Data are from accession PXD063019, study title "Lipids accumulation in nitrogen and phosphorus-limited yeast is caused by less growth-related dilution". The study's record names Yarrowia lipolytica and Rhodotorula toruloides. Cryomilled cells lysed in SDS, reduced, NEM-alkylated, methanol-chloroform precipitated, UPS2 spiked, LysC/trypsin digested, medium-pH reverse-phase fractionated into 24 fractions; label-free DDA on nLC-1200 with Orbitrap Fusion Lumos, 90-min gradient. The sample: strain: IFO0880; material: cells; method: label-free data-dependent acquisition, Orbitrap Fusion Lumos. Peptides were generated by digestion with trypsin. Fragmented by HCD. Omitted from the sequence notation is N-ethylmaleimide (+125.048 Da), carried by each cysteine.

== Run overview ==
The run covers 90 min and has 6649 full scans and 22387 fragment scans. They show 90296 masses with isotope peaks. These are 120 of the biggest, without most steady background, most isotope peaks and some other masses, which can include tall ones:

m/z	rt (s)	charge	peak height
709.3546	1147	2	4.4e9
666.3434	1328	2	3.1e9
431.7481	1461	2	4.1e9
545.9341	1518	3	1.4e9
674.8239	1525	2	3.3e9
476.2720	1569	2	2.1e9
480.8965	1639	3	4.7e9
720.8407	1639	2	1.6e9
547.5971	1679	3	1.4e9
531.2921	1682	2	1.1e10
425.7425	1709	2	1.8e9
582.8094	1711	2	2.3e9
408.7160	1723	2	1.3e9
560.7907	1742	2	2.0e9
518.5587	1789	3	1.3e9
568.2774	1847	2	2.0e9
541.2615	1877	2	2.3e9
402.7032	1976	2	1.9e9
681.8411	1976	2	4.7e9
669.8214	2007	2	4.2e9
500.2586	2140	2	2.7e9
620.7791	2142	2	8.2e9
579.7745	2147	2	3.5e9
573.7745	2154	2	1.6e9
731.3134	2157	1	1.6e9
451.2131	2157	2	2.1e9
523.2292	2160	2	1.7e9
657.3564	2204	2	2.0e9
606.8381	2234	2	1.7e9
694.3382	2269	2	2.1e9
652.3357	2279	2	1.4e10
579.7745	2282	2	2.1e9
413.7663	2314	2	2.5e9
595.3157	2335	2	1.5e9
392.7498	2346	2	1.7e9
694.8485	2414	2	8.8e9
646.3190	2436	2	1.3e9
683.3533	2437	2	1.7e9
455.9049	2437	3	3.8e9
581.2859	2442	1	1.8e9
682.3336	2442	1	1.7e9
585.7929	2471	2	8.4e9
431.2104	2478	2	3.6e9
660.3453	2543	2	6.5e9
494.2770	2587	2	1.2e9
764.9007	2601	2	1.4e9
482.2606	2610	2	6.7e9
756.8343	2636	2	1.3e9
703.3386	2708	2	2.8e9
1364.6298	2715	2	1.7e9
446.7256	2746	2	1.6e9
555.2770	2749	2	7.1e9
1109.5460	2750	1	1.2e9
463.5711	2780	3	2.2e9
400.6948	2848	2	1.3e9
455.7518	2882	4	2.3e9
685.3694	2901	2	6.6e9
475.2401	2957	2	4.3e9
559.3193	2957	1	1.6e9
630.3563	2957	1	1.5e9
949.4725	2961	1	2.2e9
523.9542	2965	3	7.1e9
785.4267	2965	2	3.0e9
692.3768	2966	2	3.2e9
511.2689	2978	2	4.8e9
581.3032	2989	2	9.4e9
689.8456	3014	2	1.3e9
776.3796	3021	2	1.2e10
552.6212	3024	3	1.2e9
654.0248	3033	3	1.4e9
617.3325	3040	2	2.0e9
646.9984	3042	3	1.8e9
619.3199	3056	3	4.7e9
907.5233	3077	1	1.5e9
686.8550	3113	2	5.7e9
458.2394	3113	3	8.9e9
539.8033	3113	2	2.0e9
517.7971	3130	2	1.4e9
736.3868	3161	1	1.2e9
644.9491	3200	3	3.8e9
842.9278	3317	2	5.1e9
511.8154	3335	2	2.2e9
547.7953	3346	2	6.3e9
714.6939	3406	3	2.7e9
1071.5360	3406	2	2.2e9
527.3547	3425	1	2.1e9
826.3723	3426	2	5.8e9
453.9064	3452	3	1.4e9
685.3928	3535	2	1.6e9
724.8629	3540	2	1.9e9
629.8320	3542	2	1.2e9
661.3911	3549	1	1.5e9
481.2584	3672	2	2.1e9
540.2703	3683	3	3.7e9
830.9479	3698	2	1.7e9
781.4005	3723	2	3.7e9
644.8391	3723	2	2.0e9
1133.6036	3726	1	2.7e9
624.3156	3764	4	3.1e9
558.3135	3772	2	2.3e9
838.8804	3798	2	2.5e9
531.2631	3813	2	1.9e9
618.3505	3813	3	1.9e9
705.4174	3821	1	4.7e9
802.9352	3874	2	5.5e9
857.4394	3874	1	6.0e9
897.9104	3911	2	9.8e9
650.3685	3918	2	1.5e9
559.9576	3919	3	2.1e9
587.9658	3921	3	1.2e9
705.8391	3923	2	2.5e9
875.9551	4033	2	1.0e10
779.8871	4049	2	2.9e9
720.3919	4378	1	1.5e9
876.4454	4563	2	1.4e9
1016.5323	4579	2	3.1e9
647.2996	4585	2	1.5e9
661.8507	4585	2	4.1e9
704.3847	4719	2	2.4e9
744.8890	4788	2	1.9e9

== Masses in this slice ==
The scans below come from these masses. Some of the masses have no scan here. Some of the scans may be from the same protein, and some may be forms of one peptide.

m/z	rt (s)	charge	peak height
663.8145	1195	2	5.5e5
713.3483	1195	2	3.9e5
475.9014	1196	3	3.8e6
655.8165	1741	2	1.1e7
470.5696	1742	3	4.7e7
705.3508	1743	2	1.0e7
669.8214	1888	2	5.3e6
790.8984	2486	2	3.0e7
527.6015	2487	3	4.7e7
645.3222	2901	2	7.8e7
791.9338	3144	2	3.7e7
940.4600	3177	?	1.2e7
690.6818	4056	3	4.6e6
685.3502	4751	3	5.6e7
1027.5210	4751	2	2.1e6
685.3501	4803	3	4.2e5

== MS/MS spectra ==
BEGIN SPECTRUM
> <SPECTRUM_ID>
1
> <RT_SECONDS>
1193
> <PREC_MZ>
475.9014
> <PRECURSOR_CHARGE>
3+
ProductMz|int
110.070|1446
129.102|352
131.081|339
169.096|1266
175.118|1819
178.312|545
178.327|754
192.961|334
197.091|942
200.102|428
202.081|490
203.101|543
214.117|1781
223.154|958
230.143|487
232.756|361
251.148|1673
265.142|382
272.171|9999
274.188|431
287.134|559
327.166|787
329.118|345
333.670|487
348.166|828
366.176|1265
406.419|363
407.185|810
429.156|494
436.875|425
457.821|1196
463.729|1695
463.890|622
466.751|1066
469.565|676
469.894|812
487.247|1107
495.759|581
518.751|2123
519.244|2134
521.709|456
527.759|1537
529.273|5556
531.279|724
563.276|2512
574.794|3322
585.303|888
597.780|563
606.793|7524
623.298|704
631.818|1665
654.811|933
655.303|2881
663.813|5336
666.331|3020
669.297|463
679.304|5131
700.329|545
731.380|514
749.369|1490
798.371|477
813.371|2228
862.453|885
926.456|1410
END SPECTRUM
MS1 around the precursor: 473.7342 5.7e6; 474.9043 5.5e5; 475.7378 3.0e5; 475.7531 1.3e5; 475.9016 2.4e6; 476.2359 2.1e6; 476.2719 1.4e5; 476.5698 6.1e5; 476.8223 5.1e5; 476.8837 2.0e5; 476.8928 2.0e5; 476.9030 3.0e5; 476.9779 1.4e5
Match: VNSAQLM(ox)HPQER, near certain, 99%
Source protein: BY PROTMAP: gi|472585985|gb|EMS23527.1| acyl-CoA thioester hydrolase [Rhodosporidium toruloides NP11] gi|647395616|emb|CDR37178.1| RHTO0S02e11628g1_1 [Rhodosporidium toruloides] (FGENESH: predicted gene_1.82, A0A0K3CAP5)
Peaks accounted for: {"y1": 175.118, "y4": 529.273, "y4^2+": 265.142, "y5": 666.331, "y5^2+": 333.670, "y6": 813.371, "y6^2+": 407.185, "y7": 926.456, "y7^2+": 463.729, "y8^2+": 527.759, "y9^2+": 563.276, "y10^2+": 606.793, "y11^2+": 663.813, "b2": 214.117, "y2-NH3": 287.134, "y6-CH4SO": 749.369, "y7-CH4SO": 862.453, "y8-CH4SO^2+": 495.759, "y8-H2O^2+": 518.751, "y8-NH3^2+": 519.244, "y9-CH4SO^2+": 531.279, "y10-CH4SO^2+": 574.794, "y10-H2O^2+": 597.780, "y11-CH4SO^2+": 631.818, "y11-H2O^2+": 654.811, "y11-NH3^2+": 655.303, "b2-NH3": 197.091, "prec-H2O^3+": 469.894, "int(AQ)": 200.102, "int(NS)": 202.081, "imm. H": 110.070}

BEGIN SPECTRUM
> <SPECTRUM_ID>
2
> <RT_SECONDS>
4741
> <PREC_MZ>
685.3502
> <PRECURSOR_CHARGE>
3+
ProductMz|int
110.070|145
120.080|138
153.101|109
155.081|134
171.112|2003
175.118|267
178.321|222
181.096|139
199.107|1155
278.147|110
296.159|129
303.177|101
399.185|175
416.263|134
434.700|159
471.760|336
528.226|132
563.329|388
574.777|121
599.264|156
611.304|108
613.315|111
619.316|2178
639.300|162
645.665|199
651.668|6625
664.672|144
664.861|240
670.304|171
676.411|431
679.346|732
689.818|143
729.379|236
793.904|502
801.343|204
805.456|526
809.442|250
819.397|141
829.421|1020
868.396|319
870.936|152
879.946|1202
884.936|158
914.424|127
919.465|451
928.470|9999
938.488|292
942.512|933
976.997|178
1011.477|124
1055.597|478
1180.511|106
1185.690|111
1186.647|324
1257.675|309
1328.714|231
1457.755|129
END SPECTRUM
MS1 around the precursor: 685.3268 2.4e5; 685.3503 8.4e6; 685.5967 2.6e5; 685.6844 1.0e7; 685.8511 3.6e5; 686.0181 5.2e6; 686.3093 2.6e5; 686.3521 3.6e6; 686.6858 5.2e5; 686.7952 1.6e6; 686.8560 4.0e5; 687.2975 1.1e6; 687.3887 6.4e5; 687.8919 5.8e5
Match: TPPTAEEAAMLHELFIQR, near certain, 99%
Source protein: BY PROTMAP: gi|472585985|gb|EMS23527.1| acyl-CoA thioester hydrolase [Rhodosporidium toruloides NP11] gi|647395616|emb|CDR37178.1| RHTO0S02e11628g1_1 [Rhodosporidium toruloides] (FGENESH: predicted gene_1.82, A0A0K3CAP5)
Peaks accounted for: {"y1": 175.118, "y2": 303.177, "y3": 416.263, "y4": 563.329, "y5": 676.411, "y6": 805.456, "y7": 942.512, "y7^2+": 471.760, "y8": 1055.597, "y9": 1186.647, "y10": 1257.675, "y11": 1328.714, "y11^2+": 664.861, "y12": 1457.755, "y12^2+": 729.379, "y13^2+": 793.904, "y14^2+": 829.421, "y15^2+": 879.946, "y16^2+": 928.470, "y16^3+": 619.316, "y17^2+": 976.997, "y17^3+": 651.668, "b2": 199.107, "b3": 296.159, "b9": 868.396, "b13^2+": 689.818, "y15-H2O^2+": 870.936, "y16-H2O^2+": 919.465, "b2-H2O": 181.096, "b3-H2O": 278.147, "a2": 171.112, "prec-H2O^3+": 679.346, "int(PTAE)": 399.185, "int(PTAEE)": 528.226, "int(PTAEEA)": 599.264, "imm. H": 110.070, "imm. F": 120.080}

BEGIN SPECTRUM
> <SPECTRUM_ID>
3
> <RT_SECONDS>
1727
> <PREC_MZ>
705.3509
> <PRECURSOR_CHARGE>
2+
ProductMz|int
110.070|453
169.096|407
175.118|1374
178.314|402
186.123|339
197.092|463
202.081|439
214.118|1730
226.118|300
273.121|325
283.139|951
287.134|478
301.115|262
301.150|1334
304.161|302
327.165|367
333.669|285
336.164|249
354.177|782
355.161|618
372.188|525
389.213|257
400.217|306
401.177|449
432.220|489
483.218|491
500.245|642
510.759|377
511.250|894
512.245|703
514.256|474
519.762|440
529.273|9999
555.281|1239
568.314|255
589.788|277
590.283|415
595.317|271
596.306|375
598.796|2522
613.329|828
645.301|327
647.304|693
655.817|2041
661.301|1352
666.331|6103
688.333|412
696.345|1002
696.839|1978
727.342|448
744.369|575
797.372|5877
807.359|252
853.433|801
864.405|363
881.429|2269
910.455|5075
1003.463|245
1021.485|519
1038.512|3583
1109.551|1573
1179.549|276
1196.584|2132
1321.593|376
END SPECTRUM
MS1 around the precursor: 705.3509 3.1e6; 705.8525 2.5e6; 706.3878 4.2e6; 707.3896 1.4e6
Against scan 1, the neutral mass is about 16.00 Da lighter. The peaks in common include scan 1's b2, y1, y4 and y5. Shifted by that mass, divided by the ion's charge: that scan's y6 to 797.372, y7 to 910.455, y8^2+ to 519.762, y9^2+ to 555.281, y10^2+ to 598.796.
Match: VNSAQLMHPQER, near certain, 99%
Source protein: BY PROTMAP: gi|472585985|gb|EMS23527.1| acyl-CoA thioester hydrolase [Rhodosporidium toruloides NP11] gi|647395616|emb|CDR37178.1| RHTO0S02e11628g1_1 [Rhodosporidium toruloides] (FGENESH: predicted gene_1.82, A0A0K3CAP5)
Peaks accounted for: {"y1": 175.118, "y2": 304.161, "y3": 432.220, "y4": 529.273, "y5": 666.331, "y6": 797.372, "y7": 910.455, "y8": 1038.512, "y8^2+": 519.762, "y9": 1109.551, "y9^2+": 555.281, "y10": 1196.584, "y10^2+": 598.796, "y11^2+": 655.817, "b2": 214.118, "b3": 301.150, "b4": 372.188, "b5": 500.245, "b6": 613.329, "b7": 744.369, "b8": 881.429, "y2-NH3": 287.134, "y4-NH3": 512.245, "y8-NH3": 1021.485, "y8-H2O^2+": 510.759, "y8-NH3^2+": 511.250, "y10-NH3": 1179.549, "y10-H2O^2+": 589.788, "y10-NH3^2+": 590.283, "y11-NH3^2+": 647.304, "b2-NH3": 197.092, "b3-H2O": 283.139, "b4-H2O": 354.177, "b4-NH3": 355.161, "b5-NH3": 483.218, "b6-H2O": 595.317, "b6-NH3": 596.306, "b7-NH3": 727.342, "b8-NH3": 864.405, "a2": 186.123, "a8": 853.433, "prec-H2O^2+": 696.345, "prec-NH3^2+": 696.839, "int(NS)": 202.081, "int(PQ)": 226.118, "int(NSA)": 273.121, "int(SAQL)": 400.217, "int(NSAQ)": 401.177, "imm. H": 110.070}

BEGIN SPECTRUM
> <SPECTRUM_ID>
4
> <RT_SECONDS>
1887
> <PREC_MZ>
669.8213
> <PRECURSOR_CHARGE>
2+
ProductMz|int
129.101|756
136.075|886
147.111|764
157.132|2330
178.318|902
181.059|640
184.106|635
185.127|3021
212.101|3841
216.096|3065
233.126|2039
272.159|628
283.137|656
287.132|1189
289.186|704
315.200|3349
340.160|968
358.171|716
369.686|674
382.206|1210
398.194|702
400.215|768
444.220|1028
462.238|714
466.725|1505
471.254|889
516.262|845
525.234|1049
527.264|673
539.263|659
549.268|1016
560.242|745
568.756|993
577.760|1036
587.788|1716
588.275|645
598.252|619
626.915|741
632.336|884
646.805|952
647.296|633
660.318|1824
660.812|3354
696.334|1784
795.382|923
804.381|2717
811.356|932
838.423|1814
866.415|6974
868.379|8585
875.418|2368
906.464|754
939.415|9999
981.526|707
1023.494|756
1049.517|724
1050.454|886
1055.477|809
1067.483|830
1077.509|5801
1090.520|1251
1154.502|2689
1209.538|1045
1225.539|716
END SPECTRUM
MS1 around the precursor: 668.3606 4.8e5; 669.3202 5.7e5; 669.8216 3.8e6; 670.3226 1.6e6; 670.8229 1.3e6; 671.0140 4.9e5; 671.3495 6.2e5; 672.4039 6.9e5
Match: LASQAGDFSM(ox)PAK, near certain, 99%
Source protein: BY PROTMAP: gi|472585985|gb|EMS23527.1| acyl-CoA thioester hydrolase [Rhodosporidium toruloides NP11] gi|647395616|emb|CDR37178.1| RHTO0S02e11628g1_1 [Rhodosporidium toruloides] (FGENESH: predicted gene_1.82, A0A0K3CAP5)
Peaks accounted for: {"y1": 147.111, "y3": 315.200, "y4": 462.238, "y5": 549.268, "y6": 696.334, "y7": 811.356, "y8": 868.379, "y9": 939.415, "y10": 1067.483, "y11": 1154.502, "y11^2+": 577.760, "y12": 1225.539, "b2": 185.127, "b3": 272.159, "b4": 400.215, "b5": 471.254, "y1-H2O": 129.101, "y4-H2O": 444.220, "y6-CH4SO": 632.336, "y6-NH3^2+": 340.160, "y8-CH4SO": 804.381, "y9-CH4SO": 875.418, "y10-NH3": 1050.454, "y10-H2O^2+": 525.234, "y11-H2O^2+": 568.756, "b4-H2O": 382.206, "a2": 157.132, "prec-H2O^2+": 660.812, "int(SQ)": 216.096, "int(ASQ)": 287.132, "int(ASQA)": 358.171}

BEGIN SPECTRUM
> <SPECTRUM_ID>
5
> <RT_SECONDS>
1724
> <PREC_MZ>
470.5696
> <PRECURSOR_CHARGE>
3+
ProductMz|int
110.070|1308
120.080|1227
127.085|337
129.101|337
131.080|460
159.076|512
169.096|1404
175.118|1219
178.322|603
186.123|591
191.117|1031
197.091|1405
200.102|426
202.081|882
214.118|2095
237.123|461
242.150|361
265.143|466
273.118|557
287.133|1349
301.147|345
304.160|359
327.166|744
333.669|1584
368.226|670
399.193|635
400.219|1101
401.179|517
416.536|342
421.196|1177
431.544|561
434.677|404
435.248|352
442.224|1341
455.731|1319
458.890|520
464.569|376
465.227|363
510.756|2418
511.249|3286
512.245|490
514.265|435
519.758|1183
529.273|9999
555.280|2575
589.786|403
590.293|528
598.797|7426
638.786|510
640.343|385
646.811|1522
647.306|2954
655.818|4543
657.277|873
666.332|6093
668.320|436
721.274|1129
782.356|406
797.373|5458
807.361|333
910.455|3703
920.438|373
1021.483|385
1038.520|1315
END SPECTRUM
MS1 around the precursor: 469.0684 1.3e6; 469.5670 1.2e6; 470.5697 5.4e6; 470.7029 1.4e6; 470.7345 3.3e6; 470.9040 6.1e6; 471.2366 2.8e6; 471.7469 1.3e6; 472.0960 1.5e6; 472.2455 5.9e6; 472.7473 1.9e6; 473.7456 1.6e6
Same neutral mass as scan 3, at another charge and at about the same time. Shared peaks include scan 3's y5, y6, y7, y8, y8^2+, y9^2+, y10^2+ and y11^2+.
Match: VNSAQLMHPQER, near certain, 99%
Source protein: BY PROTMAP: gi|472585985|gb|EMS23527.1| acyl-CoA thioester hydrolase [Rhodosporidium toruloides NP11] gi|647395616|emb|CDR37178.1| RHTO0S02e11628g1_1 [Rhodosporidium toruloides] (FGENESH: predicted gene_1.82, A0A0K3CAP5)
Peaks accounted for: {"y1": 175.118, "y2": 304.160, "y4": 529.273, "y4^2+": 265.143, "y5": 666.332, "y5^2+": 333.669, "y6": 797.373, "y6^2+": 399.193, "y7": 910.455, "y7^2+": 455.731, "y8": 1038.520, "y8^2+": 519.758, "y9^2+": 555.280, "y10^2+": 598.797, "y11^2+": 655.818, "b2": 214.118, "b3": 301.147, "y2-NH3": 287.133, "y4-NH3": 512.245, "y8-NH3": 1021.483, "y8-H2O^2+": 510.756, "y8-NH3^2+": 511.249, "y10-H2O^2+": 589.786, "y10-NH3^2+": 590.293, "y11-H2O^2+": 646.811, "y11-NH3^2+": 647.306, "b2-NH3": 197.091, "a2": 186.123, "prec-H2O^3+": 464.569, "int(SA-CO)": 131.080, "int(SA)": 159.076, "int(AQ)": 200.102, "int(NS)": 202.081, "int(QL)": 242.150, "int(NSA)": 273.118, "int(SAQL)": 400.219, "int(NSAQ)": 401.179, "imm. H": 110.070}

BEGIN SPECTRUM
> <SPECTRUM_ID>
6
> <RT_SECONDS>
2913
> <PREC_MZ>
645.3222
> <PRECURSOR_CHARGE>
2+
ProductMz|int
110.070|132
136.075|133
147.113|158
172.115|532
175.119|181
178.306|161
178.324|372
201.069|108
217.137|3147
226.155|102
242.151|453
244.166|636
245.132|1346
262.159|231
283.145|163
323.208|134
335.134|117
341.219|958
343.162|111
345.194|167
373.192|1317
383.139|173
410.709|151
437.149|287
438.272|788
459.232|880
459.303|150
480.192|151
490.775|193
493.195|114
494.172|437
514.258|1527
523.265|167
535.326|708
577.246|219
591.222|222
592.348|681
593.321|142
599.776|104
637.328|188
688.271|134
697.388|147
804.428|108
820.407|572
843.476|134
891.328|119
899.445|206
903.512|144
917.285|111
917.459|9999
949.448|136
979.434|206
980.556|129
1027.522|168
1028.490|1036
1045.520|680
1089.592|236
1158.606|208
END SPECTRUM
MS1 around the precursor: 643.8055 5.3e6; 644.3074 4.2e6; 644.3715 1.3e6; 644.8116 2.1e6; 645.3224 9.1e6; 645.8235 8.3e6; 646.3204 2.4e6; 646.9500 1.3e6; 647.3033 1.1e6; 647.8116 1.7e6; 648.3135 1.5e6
Match: MLQPCGPPPPK, near certain, 99%
Source protein: Splicing factor subunit (RHTO0S_08e06524g, A0A061B1M0)
Peaks accounted for: {"y1": 147.113, "y2": 244.166, "y3": 341.219, "y4": 438.272, "y5": 535.326, "y6": 592.348, "y7": 820.407, "y7^2+": 410.709, "y8": 917.459, "y8^2+": 459.232, "y9": 1045.520, "y9^2+": 523.265, "y10": 1158.606, "b2": 245.132, "b3": 373.192, "y2-H2O": 226.155, "y3-H2O": 323.208, "y9-NH3": 1028.490, "a2": 217.137, "a3": 345.194, "int(LQ)": 242.151, "int(PCG)": 383.139, "int(PCGP)": 480.192, "int(PCGPP)": 577.246}

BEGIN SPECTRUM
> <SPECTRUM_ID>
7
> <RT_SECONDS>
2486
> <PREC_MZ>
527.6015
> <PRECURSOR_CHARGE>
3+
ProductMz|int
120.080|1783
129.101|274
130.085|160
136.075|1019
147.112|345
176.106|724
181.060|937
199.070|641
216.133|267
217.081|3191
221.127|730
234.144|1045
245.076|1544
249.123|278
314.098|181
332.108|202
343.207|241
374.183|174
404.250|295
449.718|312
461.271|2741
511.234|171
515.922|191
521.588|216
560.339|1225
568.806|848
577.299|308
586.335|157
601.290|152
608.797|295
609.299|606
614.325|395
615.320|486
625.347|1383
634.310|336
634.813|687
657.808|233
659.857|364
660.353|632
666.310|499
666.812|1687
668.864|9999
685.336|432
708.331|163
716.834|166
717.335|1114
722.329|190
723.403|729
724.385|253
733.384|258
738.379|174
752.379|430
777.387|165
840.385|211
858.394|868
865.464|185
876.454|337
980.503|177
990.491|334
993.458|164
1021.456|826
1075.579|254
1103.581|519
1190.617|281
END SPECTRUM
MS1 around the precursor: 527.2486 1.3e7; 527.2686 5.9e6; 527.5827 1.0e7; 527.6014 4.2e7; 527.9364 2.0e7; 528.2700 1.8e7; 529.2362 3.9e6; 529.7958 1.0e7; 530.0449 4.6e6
Match: DESLREQYVGGLSK, near certain, 99%
Source protein: BY PROTMAP: gi|472585985|gb|EMS23527.1| acyl-CoA thioester hydrolase [Rhodosporidium toruloides NP11] gi|647395616|emb|CDR37178.1| RHTO0S02e11628g1_1 [Rhodosporidium toruloides] (FGENESH: predicted gene_1.82, A0A0K3CAP5)
Peaks accounted for: {"y1": 147.112, "y2": 234.144, "y4": 404.250, "y5": 461.271, "y6": 560.339, "y7": 723.403, "y9": 980.503, "y10^2+": 568.806, "y11^2+": 625.347, "y12^2+": 668.864, "y13^2+": 733.384, "b2": 245.076, "b3": 332.108, "b5": 601.290, "b7": 858.394, "b8": 1021.456, "b8^2+": 511.234, "y1-H2O": 129.101, "y1-NH3": 130.085, "y2-H2O": 216.133, "y12-H2O^2+": 659.857, "y12-NH3^2+": 660.353, "y13-H2O^2+": 724.385, "b3-H2O": 314.098, "b7-H2O": 840.385, "a2": 217.081, "a8": 993.458, "imm. Y": 136.075}

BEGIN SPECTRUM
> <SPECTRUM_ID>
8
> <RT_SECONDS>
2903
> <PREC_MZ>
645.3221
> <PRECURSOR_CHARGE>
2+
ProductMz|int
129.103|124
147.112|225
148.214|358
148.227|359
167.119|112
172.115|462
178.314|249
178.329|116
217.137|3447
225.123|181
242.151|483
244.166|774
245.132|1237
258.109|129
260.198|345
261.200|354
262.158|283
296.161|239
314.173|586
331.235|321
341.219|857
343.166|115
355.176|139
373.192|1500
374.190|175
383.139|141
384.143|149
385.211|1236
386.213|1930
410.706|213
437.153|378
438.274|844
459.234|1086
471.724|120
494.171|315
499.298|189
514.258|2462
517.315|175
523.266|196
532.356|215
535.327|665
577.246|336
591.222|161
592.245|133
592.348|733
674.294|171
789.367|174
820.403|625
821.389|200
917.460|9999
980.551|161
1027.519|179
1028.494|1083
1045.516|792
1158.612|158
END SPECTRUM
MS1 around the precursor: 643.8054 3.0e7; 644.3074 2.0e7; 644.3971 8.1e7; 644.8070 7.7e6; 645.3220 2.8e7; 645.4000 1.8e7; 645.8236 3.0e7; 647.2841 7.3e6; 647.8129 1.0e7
The same precursor as scan 6 and at about the same time. Recurring here: that scan's y6, y7, y7^2+, y8, y8^2+, y9, y9^2+ and y10.
Match: MLQPCGPPPPK, near certain, 99%
Source protein: Splicing factor subunit (RHTO0S_08e06524g, A0A061B1M0)
Peaks accounted for: {"y1": 147.112, "y2": 244.166, "y3": 341.219, "y4": 438.274, "y5": 535.327, "y6": 592.348, "y7": 820.403, "y7^2+": 410.706, "y8": 917.460, "y8^2+": 459.234, "y9": 1045.516, "y9^2+": 523.266, "y10": 1158.612, "b2": 245.132, "b3": 373.192, "y1-H2O": 129.103, "y9-NH3": 1028.494, "b3-H2O": 355.176, "a2": 217.137, "int(LQ)": 242.151, "int(PCG)": 383.139, "int(PCGPP)": 577.246}

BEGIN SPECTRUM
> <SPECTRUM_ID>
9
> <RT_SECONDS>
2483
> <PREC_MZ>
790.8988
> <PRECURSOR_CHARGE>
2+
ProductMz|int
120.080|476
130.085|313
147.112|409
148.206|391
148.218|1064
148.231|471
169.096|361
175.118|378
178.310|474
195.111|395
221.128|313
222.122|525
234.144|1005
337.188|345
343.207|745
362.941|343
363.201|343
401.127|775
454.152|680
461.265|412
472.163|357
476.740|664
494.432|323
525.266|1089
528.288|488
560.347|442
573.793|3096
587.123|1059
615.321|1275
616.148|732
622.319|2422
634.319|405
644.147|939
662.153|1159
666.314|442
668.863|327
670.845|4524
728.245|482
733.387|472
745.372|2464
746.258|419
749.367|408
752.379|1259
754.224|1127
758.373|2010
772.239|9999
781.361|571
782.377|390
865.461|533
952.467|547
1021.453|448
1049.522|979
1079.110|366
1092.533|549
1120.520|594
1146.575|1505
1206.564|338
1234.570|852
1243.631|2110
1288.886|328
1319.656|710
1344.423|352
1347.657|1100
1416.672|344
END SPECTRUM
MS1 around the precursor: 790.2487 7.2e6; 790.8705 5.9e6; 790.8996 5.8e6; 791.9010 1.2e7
The same neutral mass as scan 7, in a different charge state and at about the same time. Recurring here: that scan's b8, y1, y2, y5, y6, y12^2+ and y13^2+.
Match: DESLREQYVGGLSK, very likely, 90%
Source protein: BY PROTMAP: gi|472585985|gb|EMS23527.1| acyl-CoA thioester hydrolase [Rhodosporidium toruloides NP11] gi|647395616|emb|CDR37178.1| RHTO0S02e11628g1_1 [Rhodosporidium toruloides] (FGENESH: predicted gene_1.82, A0A0K3CAP5)
Peaks accounted for: {"y1": 147.112, "y2": 234.144, "y5": 461.265, "y6": 560.347, "y12^2+": 668.863, "y13^2+": 733.387, "b8": 1021.453, "b9": 1120.520, "b11": 1234.570, "b12": 1347.657, "y1-NH3": 130.085, "b13-H2O": 1416.672, "a9": 1092.533, "a11": 1206.564, "a12": 1319.656, "prec-NH3^2+": 782.377}
Probably co-isolated: FTDGFM(ox)LHSGQPAR (2+), giving y1 175.118, y3 343.207, y5 528.288, y6 615.321, y7 752.379, y8 865.461

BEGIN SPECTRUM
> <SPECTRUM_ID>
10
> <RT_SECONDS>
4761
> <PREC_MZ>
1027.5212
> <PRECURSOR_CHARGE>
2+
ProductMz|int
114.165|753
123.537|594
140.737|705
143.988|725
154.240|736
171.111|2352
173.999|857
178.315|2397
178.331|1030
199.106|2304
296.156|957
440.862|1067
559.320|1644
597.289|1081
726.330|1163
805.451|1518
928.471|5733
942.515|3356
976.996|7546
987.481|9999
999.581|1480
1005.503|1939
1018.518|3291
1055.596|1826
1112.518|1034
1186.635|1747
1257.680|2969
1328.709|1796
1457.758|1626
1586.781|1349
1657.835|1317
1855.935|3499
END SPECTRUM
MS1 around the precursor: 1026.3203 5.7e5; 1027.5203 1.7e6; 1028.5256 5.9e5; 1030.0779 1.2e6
The same neutral mass as scan 2, in a different charge state and at about the same time. Shared peaks include that scan's y7, y8, y9, y10, y11, y12, y16^2+ and y17^2+.
Match: TPPTAEEAAMLHELFIQR, near certain, 99%
Source protein: BY PROTMAP: gi|472585985|gb|EMS23527.1| acyl-CoA thioester hydrolase [Rhodosporidium toruloides NP11] gi|647395616|emb|CDR37178.1| RHTO0S02e11628g1_1 [Rhodosporidium toruloides] (FGENESH: predicted gene_1.82, A0A0K3CAP5)
Peaks accounted for: {"y6": 805.451, "y7": 942.515, "y8": 1055.596, "y9": 1186.635, "y10": 1257.680, "y11": 1328.709, "y12": 1457.758, "y13": 1586.781, "y14": 1657.835, "y16": 1855.935, "y16^2+": 928.471, "y17^2+": 976.996, "b2": 199.106, "b3": 296.156, "b6": 597.289, "b7": 726.330, "b11": 1112.518, "a2": 171.111, "prec-H2O^2+": 1018.518}

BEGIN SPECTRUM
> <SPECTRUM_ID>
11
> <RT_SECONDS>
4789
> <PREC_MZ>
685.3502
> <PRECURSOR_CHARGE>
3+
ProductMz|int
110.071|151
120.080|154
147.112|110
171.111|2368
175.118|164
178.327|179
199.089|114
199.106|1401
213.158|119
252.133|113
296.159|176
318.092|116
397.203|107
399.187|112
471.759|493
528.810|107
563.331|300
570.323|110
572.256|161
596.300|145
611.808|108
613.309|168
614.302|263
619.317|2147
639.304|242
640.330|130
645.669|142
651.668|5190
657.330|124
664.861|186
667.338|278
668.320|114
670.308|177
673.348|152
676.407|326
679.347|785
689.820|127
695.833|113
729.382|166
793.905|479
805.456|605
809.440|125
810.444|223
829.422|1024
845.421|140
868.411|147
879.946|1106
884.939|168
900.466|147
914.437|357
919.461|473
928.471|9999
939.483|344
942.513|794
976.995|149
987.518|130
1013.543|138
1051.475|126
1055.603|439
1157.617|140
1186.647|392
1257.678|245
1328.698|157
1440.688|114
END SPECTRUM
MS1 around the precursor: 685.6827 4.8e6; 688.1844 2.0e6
Same precursor as scan 2. The peaks in common include that scan's y12^2+, y13^2+, y14^2+, y15^2+, y16^2+, y16^3+, y17^2+ and y17^3+.
Match: TPPTAEEAAMLHELFIQR, near certain, 99%
Source protein: BY PROTMAP: gi|472585985|gb|EMS23527.1| acyl-CoA thioester hydrolase [Rhodosporidium toruloides NP11] gi|647395616|emb|CDR37178.1| RHTO0S02e11628g1_1 [Rhodosporidium toruloides] (FGENESH: predicted gene_1.82, A0A0K3CAP5)
Peaks accounted for: {"y1": 175.118, "y4": 563.331, "y5": 676.407, "y6": 805.456, "y7": 942.513, "y7^2+": 471.759, "y8": 1055.603, "y9": 1186.647, "y10": 1257.678, "y11": 1328.698, "y11^2+": 664.861, "y12^2+": 729.382, "y13^2+": 793.905, "y14^2+": 829.422, "y15^2+": 879.946, "y16^2+": 928.471, "y16^3+": 619.317, "y17^2+": 976.995, "y17^3+": 651.668, "b2": 199.106, "b3": 296.159, "b4": 397.203, "b9": 868.411, "b13^2+": 689.820, "y16-H2O^2+": 919.461, "a2": 171.111, "prec-H2O^3+": 679.347, "int(PTAE)": 399.187, "imm. H": 110.071, "imm. F": 120.080}

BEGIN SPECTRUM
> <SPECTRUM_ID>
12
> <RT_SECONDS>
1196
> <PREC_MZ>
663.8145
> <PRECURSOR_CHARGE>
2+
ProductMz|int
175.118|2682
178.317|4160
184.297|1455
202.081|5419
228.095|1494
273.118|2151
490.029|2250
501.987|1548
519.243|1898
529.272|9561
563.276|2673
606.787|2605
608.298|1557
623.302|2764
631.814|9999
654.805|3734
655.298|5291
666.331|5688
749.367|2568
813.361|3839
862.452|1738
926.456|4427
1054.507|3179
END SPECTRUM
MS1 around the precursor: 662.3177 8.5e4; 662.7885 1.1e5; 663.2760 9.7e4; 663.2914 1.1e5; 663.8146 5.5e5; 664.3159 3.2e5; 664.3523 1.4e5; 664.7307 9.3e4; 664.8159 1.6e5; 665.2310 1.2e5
Relative to scan 1, this peptide measures about 99.07 Da lighter. The two peak together, so the shorter may have broken off the longer in the ion source. Recurring here: scan 1's y1, y4, y5, y6, y7, y9^2+ and y10^2+.
Match: NSAQLM(ox)HPQER, near certain, 99%
Source protein: BY PROTMAP: gi|472585985|gb|EMS23527.1| acyl-CoA thioester hydrolase [Rhodosporidium toruloides NP11] gi|647395616|emb|CDR37178.1| RHTO0S02e11628g1_1 [Rhodosporidium toruloides] (FGENESH: predicted gene_1.82, A0A0K3CAP5)
Peaks accounted for: {"y1": 175.118, "y4": 529.272, "y5": 666.331, "y6": 813.361, "y7": 926.456, "y8": 1054.507, "y9^2+": 563.276, "y10^2+": 606.787, "b2": 202.081, "b3": 273.118, "y6-CH4SO": 749.367, "y7-CH4SO": 862.452, "y8-NH3^2+": 519.243, "prec-CH4SO^2+": 631.814, "prec-H2O^2+": 654.805, "prec-NH3^2+": 655.298}

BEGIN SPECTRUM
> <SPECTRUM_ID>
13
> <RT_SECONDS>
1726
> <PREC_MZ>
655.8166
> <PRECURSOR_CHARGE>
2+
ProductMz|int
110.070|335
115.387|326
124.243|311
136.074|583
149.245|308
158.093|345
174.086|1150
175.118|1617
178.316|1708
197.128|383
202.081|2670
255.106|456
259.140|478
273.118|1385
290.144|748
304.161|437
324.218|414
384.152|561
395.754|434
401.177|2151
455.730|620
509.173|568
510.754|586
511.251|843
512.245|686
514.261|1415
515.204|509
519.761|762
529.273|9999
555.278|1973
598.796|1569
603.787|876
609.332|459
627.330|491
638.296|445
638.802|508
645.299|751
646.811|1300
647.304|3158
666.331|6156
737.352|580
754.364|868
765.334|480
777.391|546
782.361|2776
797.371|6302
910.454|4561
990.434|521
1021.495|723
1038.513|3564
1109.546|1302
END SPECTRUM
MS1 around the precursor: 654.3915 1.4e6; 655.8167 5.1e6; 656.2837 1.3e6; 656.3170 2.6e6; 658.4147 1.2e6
Compared with scan 12, the neutral mass is about 16.00 Da lighter. The peaks in common include that scan's b2, b3, y1, y4 and y5. Moved by the same mass, divided by the ion's charge: that scan's y6 to 797.371, y7 to 910.454, y8 to 1038.513, y9^2+ to 555.278, y10^2+ to 598.796.
Match: NSAQLMHPQER, near certain, 99%
Source protein: BY PROTMAP: gi|472585985|gb|EMS23527.1| acyl-CoA thioester hydrolase [Rhodosporidium toruloides NP11] gi|647395616|emb|CDR37178.1| RHTO0S02e11628g1_1 [Rhodosporidium toruloides] (FGENESH: predicted gene_1.82, A0A0K3CAP5)
Peaks accounted for: {"y1": 175.118, "y2": 304.161, "y4": 529.273, "y5": 666.331, "y6": 797.371, "y7": 910.454, "y7^2+": 455.730, "y8": 1038.513, "y8^2+": 519.761, "y9": 1109.546, "y9^2+": 555.278, "y10^2+": 598.796, "b2": 202.081, "b3": 273.118, "b4": 401.177, "b5": 514.261, "b6": 645.299, "b7": 782.361, "y1-NH3": 158.093, "y4-NH3": 512.245, "y8-NH3": 1021.495, "y8-H2O^2+": 510.754, "y8-NH3^2+": 511.251, "b3-H2O": 255.106, "b4-NH3": 384.152, "b7-NH3": 765.334, "b9-NH3": 990.434, "a2": 174.086, "a7": 754.364, "prec-H2O^2+": 646.811, "prec-NH3^2+": 647.304, "imm. H": 110.070}

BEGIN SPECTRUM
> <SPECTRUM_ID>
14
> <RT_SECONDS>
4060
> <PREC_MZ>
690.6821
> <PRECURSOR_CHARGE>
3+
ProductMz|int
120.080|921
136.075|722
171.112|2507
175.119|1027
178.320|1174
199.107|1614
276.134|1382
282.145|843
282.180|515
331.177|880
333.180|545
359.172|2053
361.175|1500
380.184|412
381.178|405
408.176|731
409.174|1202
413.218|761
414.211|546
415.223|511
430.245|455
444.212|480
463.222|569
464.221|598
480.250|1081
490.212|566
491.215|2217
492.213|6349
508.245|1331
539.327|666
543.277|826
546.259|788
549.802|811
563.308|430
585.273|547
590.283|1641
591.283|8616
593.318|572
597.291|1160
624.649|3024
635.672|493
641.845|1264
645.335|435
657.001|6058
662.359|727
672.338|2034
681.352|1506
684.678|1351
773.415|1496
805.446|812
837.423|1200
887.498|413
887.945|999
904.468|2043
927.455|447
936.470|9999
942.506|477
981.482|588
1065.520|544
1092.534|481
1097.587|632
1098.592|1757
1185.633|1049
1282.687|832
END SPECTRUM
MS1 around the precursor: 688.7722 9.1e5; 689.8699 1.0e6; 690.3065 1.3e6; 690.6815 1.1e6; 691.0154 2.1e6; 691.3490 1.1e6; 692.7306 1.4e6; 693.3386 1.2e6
Compared with scan 2, this peptide measures about 16.00 Da heavier. Recurring here: scan 2's b2, y1, y6 and y7. Shifted by that mass, divided by the ion's charge: scan 2's y14^2+ to 837.423, y15^2+ to 887.945, y16^2+ to 936.470, y16^3+ to 624.649, y17^3+ to 657.001.
Match: TPPTAEEAAM(ox)LHELFIQR, very likely, 90%
Source protein: BY PROTMAP: gi|472585985|gb|EMS23527.1| acyl-CoA thioester hydrolase [Rhodosporidium toruloides NP11] gi|647395616|emb|CDR37178.1| RHTO0S02e11628g1_1 [Rhodosporidium toruloides] (FGENESH: predicted gene_1.82, A0A0K3CAP5)
Peaks accounted for: {"y1": 175.119, "y6": 805.446, "y7": 942.506, "y14^2+": 837.423, "y15^2+": 887.945, "y16^2+": 936.470, "y16^3+": 624.649, "y17^3+": 657.001, "b2": 199.107, "b6": 597.291, "y9-NH3^2+": 593.318, "y16-CH4SO^2+": 904.468, "y16-H2O^2+": 927.455, "a2": 171.112, "prec-H2O^3+": 684.678, "imm. F": 120.080}

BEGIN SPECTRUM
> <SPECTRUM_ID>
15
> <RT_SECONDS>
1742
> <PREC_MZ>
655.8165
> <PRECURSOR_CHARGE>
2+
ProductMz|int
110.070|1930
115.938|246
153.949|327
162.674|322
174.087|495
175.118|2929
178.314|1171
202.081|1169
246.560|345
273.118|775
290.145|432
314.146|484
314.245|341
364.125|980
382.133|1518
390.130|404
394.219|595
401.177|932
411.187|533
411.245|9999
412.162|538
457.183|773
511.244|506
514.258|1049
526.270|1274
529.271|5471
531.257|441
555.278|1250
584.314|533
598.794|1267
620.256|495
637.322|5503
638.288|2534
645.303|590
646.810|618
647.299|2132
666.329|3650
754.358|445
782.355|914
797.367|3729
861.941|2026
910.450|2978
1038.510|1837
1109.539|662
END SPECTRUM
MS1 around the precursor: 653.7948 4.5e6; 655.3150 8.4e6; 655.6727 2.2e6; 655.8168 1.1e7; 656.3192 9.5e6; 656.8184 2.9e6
Same precursor as scan 13 and at about the same time. The peaks in common include scan 13's y4, y5, y6, y7, y8, y9, y9^2+ and y10^2+.
Match: NSAQLMHPQER, near certain, 99%
Source protein: BY PROTMAP: gi|472585985|gb|EMS23527.1| acyl-CoA thioester hydrolase [Rhodosporidium toruloides NP11] gi|647395616|emb|CDR37178.1| RHTO0S02e11628g1_1 [Rhodosporidium toruloides] (FGENESH: predicted gene_1.82, A0A0K3CAP5)
Peaks accounted for: {"y1": 175.118, "y4": 529.271, "y5": 666.329, "y6": 797.367, "y7": 910.450, "y8": 1038.510, "y9": 1109.539, "y9^2+": 555.278, "y10^2+": 598.794, "b2": 202.081, "b3": 273.118, "b4": 401.177, "b5": 514.258, "b6": 645.303, "b7": 782.355, "y8-NH3^2+": 511.244, "a2": 174.087, "a7": 754.358, "prec-H2O^2+": 646.810, "prec-NH3^2+": 647.299, "imm. H": 110.070}

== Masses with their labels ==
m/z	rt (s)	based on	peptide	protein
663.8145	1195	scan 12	NSAQLM(ox)HPQER	BY PROTMAP: gi|472585985|gb|EMS23527.1| acyl-CoA thioester hydrolase [Rhodosporidium toruloides NP11] gi|647395616|emb|CDR37178.1| RHTO0S02e11628g1_1 [Rhodosporidium toruloides] (A0A0K3CAP5)
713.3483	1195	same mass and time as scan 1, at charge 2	VNSAQLM(ox)HPQER	BY PROTMAP: gi|472585985|gb|EMS23527.1| acyl-CoA thioester hydrolase [Rhodosporidium toruloides NP11] gi|647395616|emb|CDR37178.1| RHTO0S02e11628g1_1 [Rhodosporidium toruloides] (A0A0K3CAP5)
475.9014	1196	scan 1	VNSAQLM(ox)HPQER	BY PROTMAP: gi|472585985|gb|EMS23527.1| acyl-CoA thioester hydrolase [Rhodosporidium toruloides NP11] gi|647395616|emb|CDR37178.1| RHTO0S02e11628g1_1 [Rhodosporidium toruloides] (A0A0K3CAP5)
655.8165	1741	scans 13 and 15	NSAQLMHPQER	BY PROTMAP: gi|472585985|gb|EMS23527.1| acyl-CoA thioester hydrolase [Rhodosporidium toruloides NP11] gi|647395616|emb|CDR37178.1| RHTO0S02e11628g1_1 [Rhodosporidium toruloides] (A0A0K3CAP5)
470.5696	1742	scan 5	VNSAQLMHPQER	BY PROTMAP: gi|472585985|gb|EMS23527.1| acyl-CoA thioester hydrolase [Rhodosporidium toruloides NP11] gi|647395616|emb|CDR37178.1| RHTO0S02e11628g1_1 [Rhodosporidium toruloides] (A0A0K3CAP5)
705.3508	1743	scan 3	VNSAQLMHPQER	BY PROTMAP: gi|472585985|gb|EMS23527.1| acyl-CoA thioester hydrolase [Rhodosporidium toruloides NP11] gi|647395616|emb|CDR37178.1| RHTO0S02e11628g1_1 [Rhodosporidium toruloides] (A0A0K3CAP5)
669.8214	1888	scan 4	LASQAGDFSM(ox)PAK	BY PROTMAP: gi|472585985|gb|EMS23527.1| acyl-CoA thioester hydrolase [Rhodosporidium toruloides NP11] gi|647395616|emb|CDR37178.1| RHTO0S02e11628g1_1 [Rhodosporidium toruloides] (A0A0K3CAP5)
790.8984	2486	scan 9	DESLREQYVGGLSK	BY PROTMAP: gi|472585985|gb|EMS23527.1| acyl-CoA thioester hydrolase [Rhodosporidium toruloides NP11] gi|647395616|emb|CDR37178.1| RHTO0S02e11628g1_1 [Rhodosporidium toruloides] (A0A0K3CAP5)
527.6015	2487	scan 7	DESLREQYVGGLSK	BY PROTMAP: gi|472585985|gb|EMS23527.1| acyl-CoA thioester hydrolase [Rhodosporidium toruloides NP11] gi|647395616|emb|CDR37178.1| RHTO0S02e11628g1_1 [Rhodosporidium toruloides] (A0A0K3CAP5)
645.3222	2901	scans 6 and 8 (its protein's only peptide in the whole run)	MLQPCGPPPPK	Splicing factor subunit (A0A061B1M0) (rests on one peptide)
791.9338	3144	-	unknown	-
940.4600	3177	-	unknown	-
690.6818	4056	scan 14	TPPTAEEAAM(ox)LHELFIQR	BY PROTMAP: gi|472585985|gb|EMS23527.1| acyl-CoA thioester hydrolase [Rhodosporidium toruloides NP11] gi|647395616|emb|CDR37178.1| RHTO0S02e11628g1_1 [Rhodosporidium toruloides] (A0A0K3CAP5)
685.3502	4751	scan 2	TPPTAEEAAMLHELFIQR	BY PROTMAP: gi|472585985|gb|EMS23527.1| acyl-CoA thioester hydrolase [Rhodosporidium toruloides NP11] gi|647395616|emb|CDR37178.1| RHTO0S02e11628g1_1 [Rhodosporidium toruloides] (A0A0K3CAP5)
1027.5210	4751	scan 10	TPPTAEEAAMLHELFIQR	BY PROTMAP: gi|472585985|gb|EMS23527.1| acyl-CoA thioester hydrolase [Rhodosporidium toruloides NP11] gi|647395616|emb|CDR37178.1| RHTO0S02e11628g1_1 [Rhodosporidium toruloides] (A0A0K3CAP5)
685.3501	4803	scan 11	TPPTAEEAAMLHELFIQR	BY PROTMAP: gi|472585985|gb|EMS23527.1| acyl-CoA thioester hydrolase [Rhodosporidium toruloides NP11] gi|647395616|emb|CDR37178.1| RHTO0S02e11628g1_1 [Rhodosporidium toruloides] (A0A0K3CAP5)

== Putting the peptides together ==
- Scans 1, 2, 3, 4, 5, 7, 9, 10, 11, 12, 13, 14 and 15: 5 peptides of BY PROTMAP: gi|472585985|gb|EMS23527.1| acyl-CoA thioester hydrolase [Rhodosporidium toruloides NP11] gi|647395616|emb|CDR37178.1| RHTO0S02e11628g1_1 [Rhodosporidium toruloides] (FGENESH: predicted gene_1.82, A0A0K3CAP5). These scans cover residues 90-102, 149-162, 313-330 and 352-363 of its 500 residues.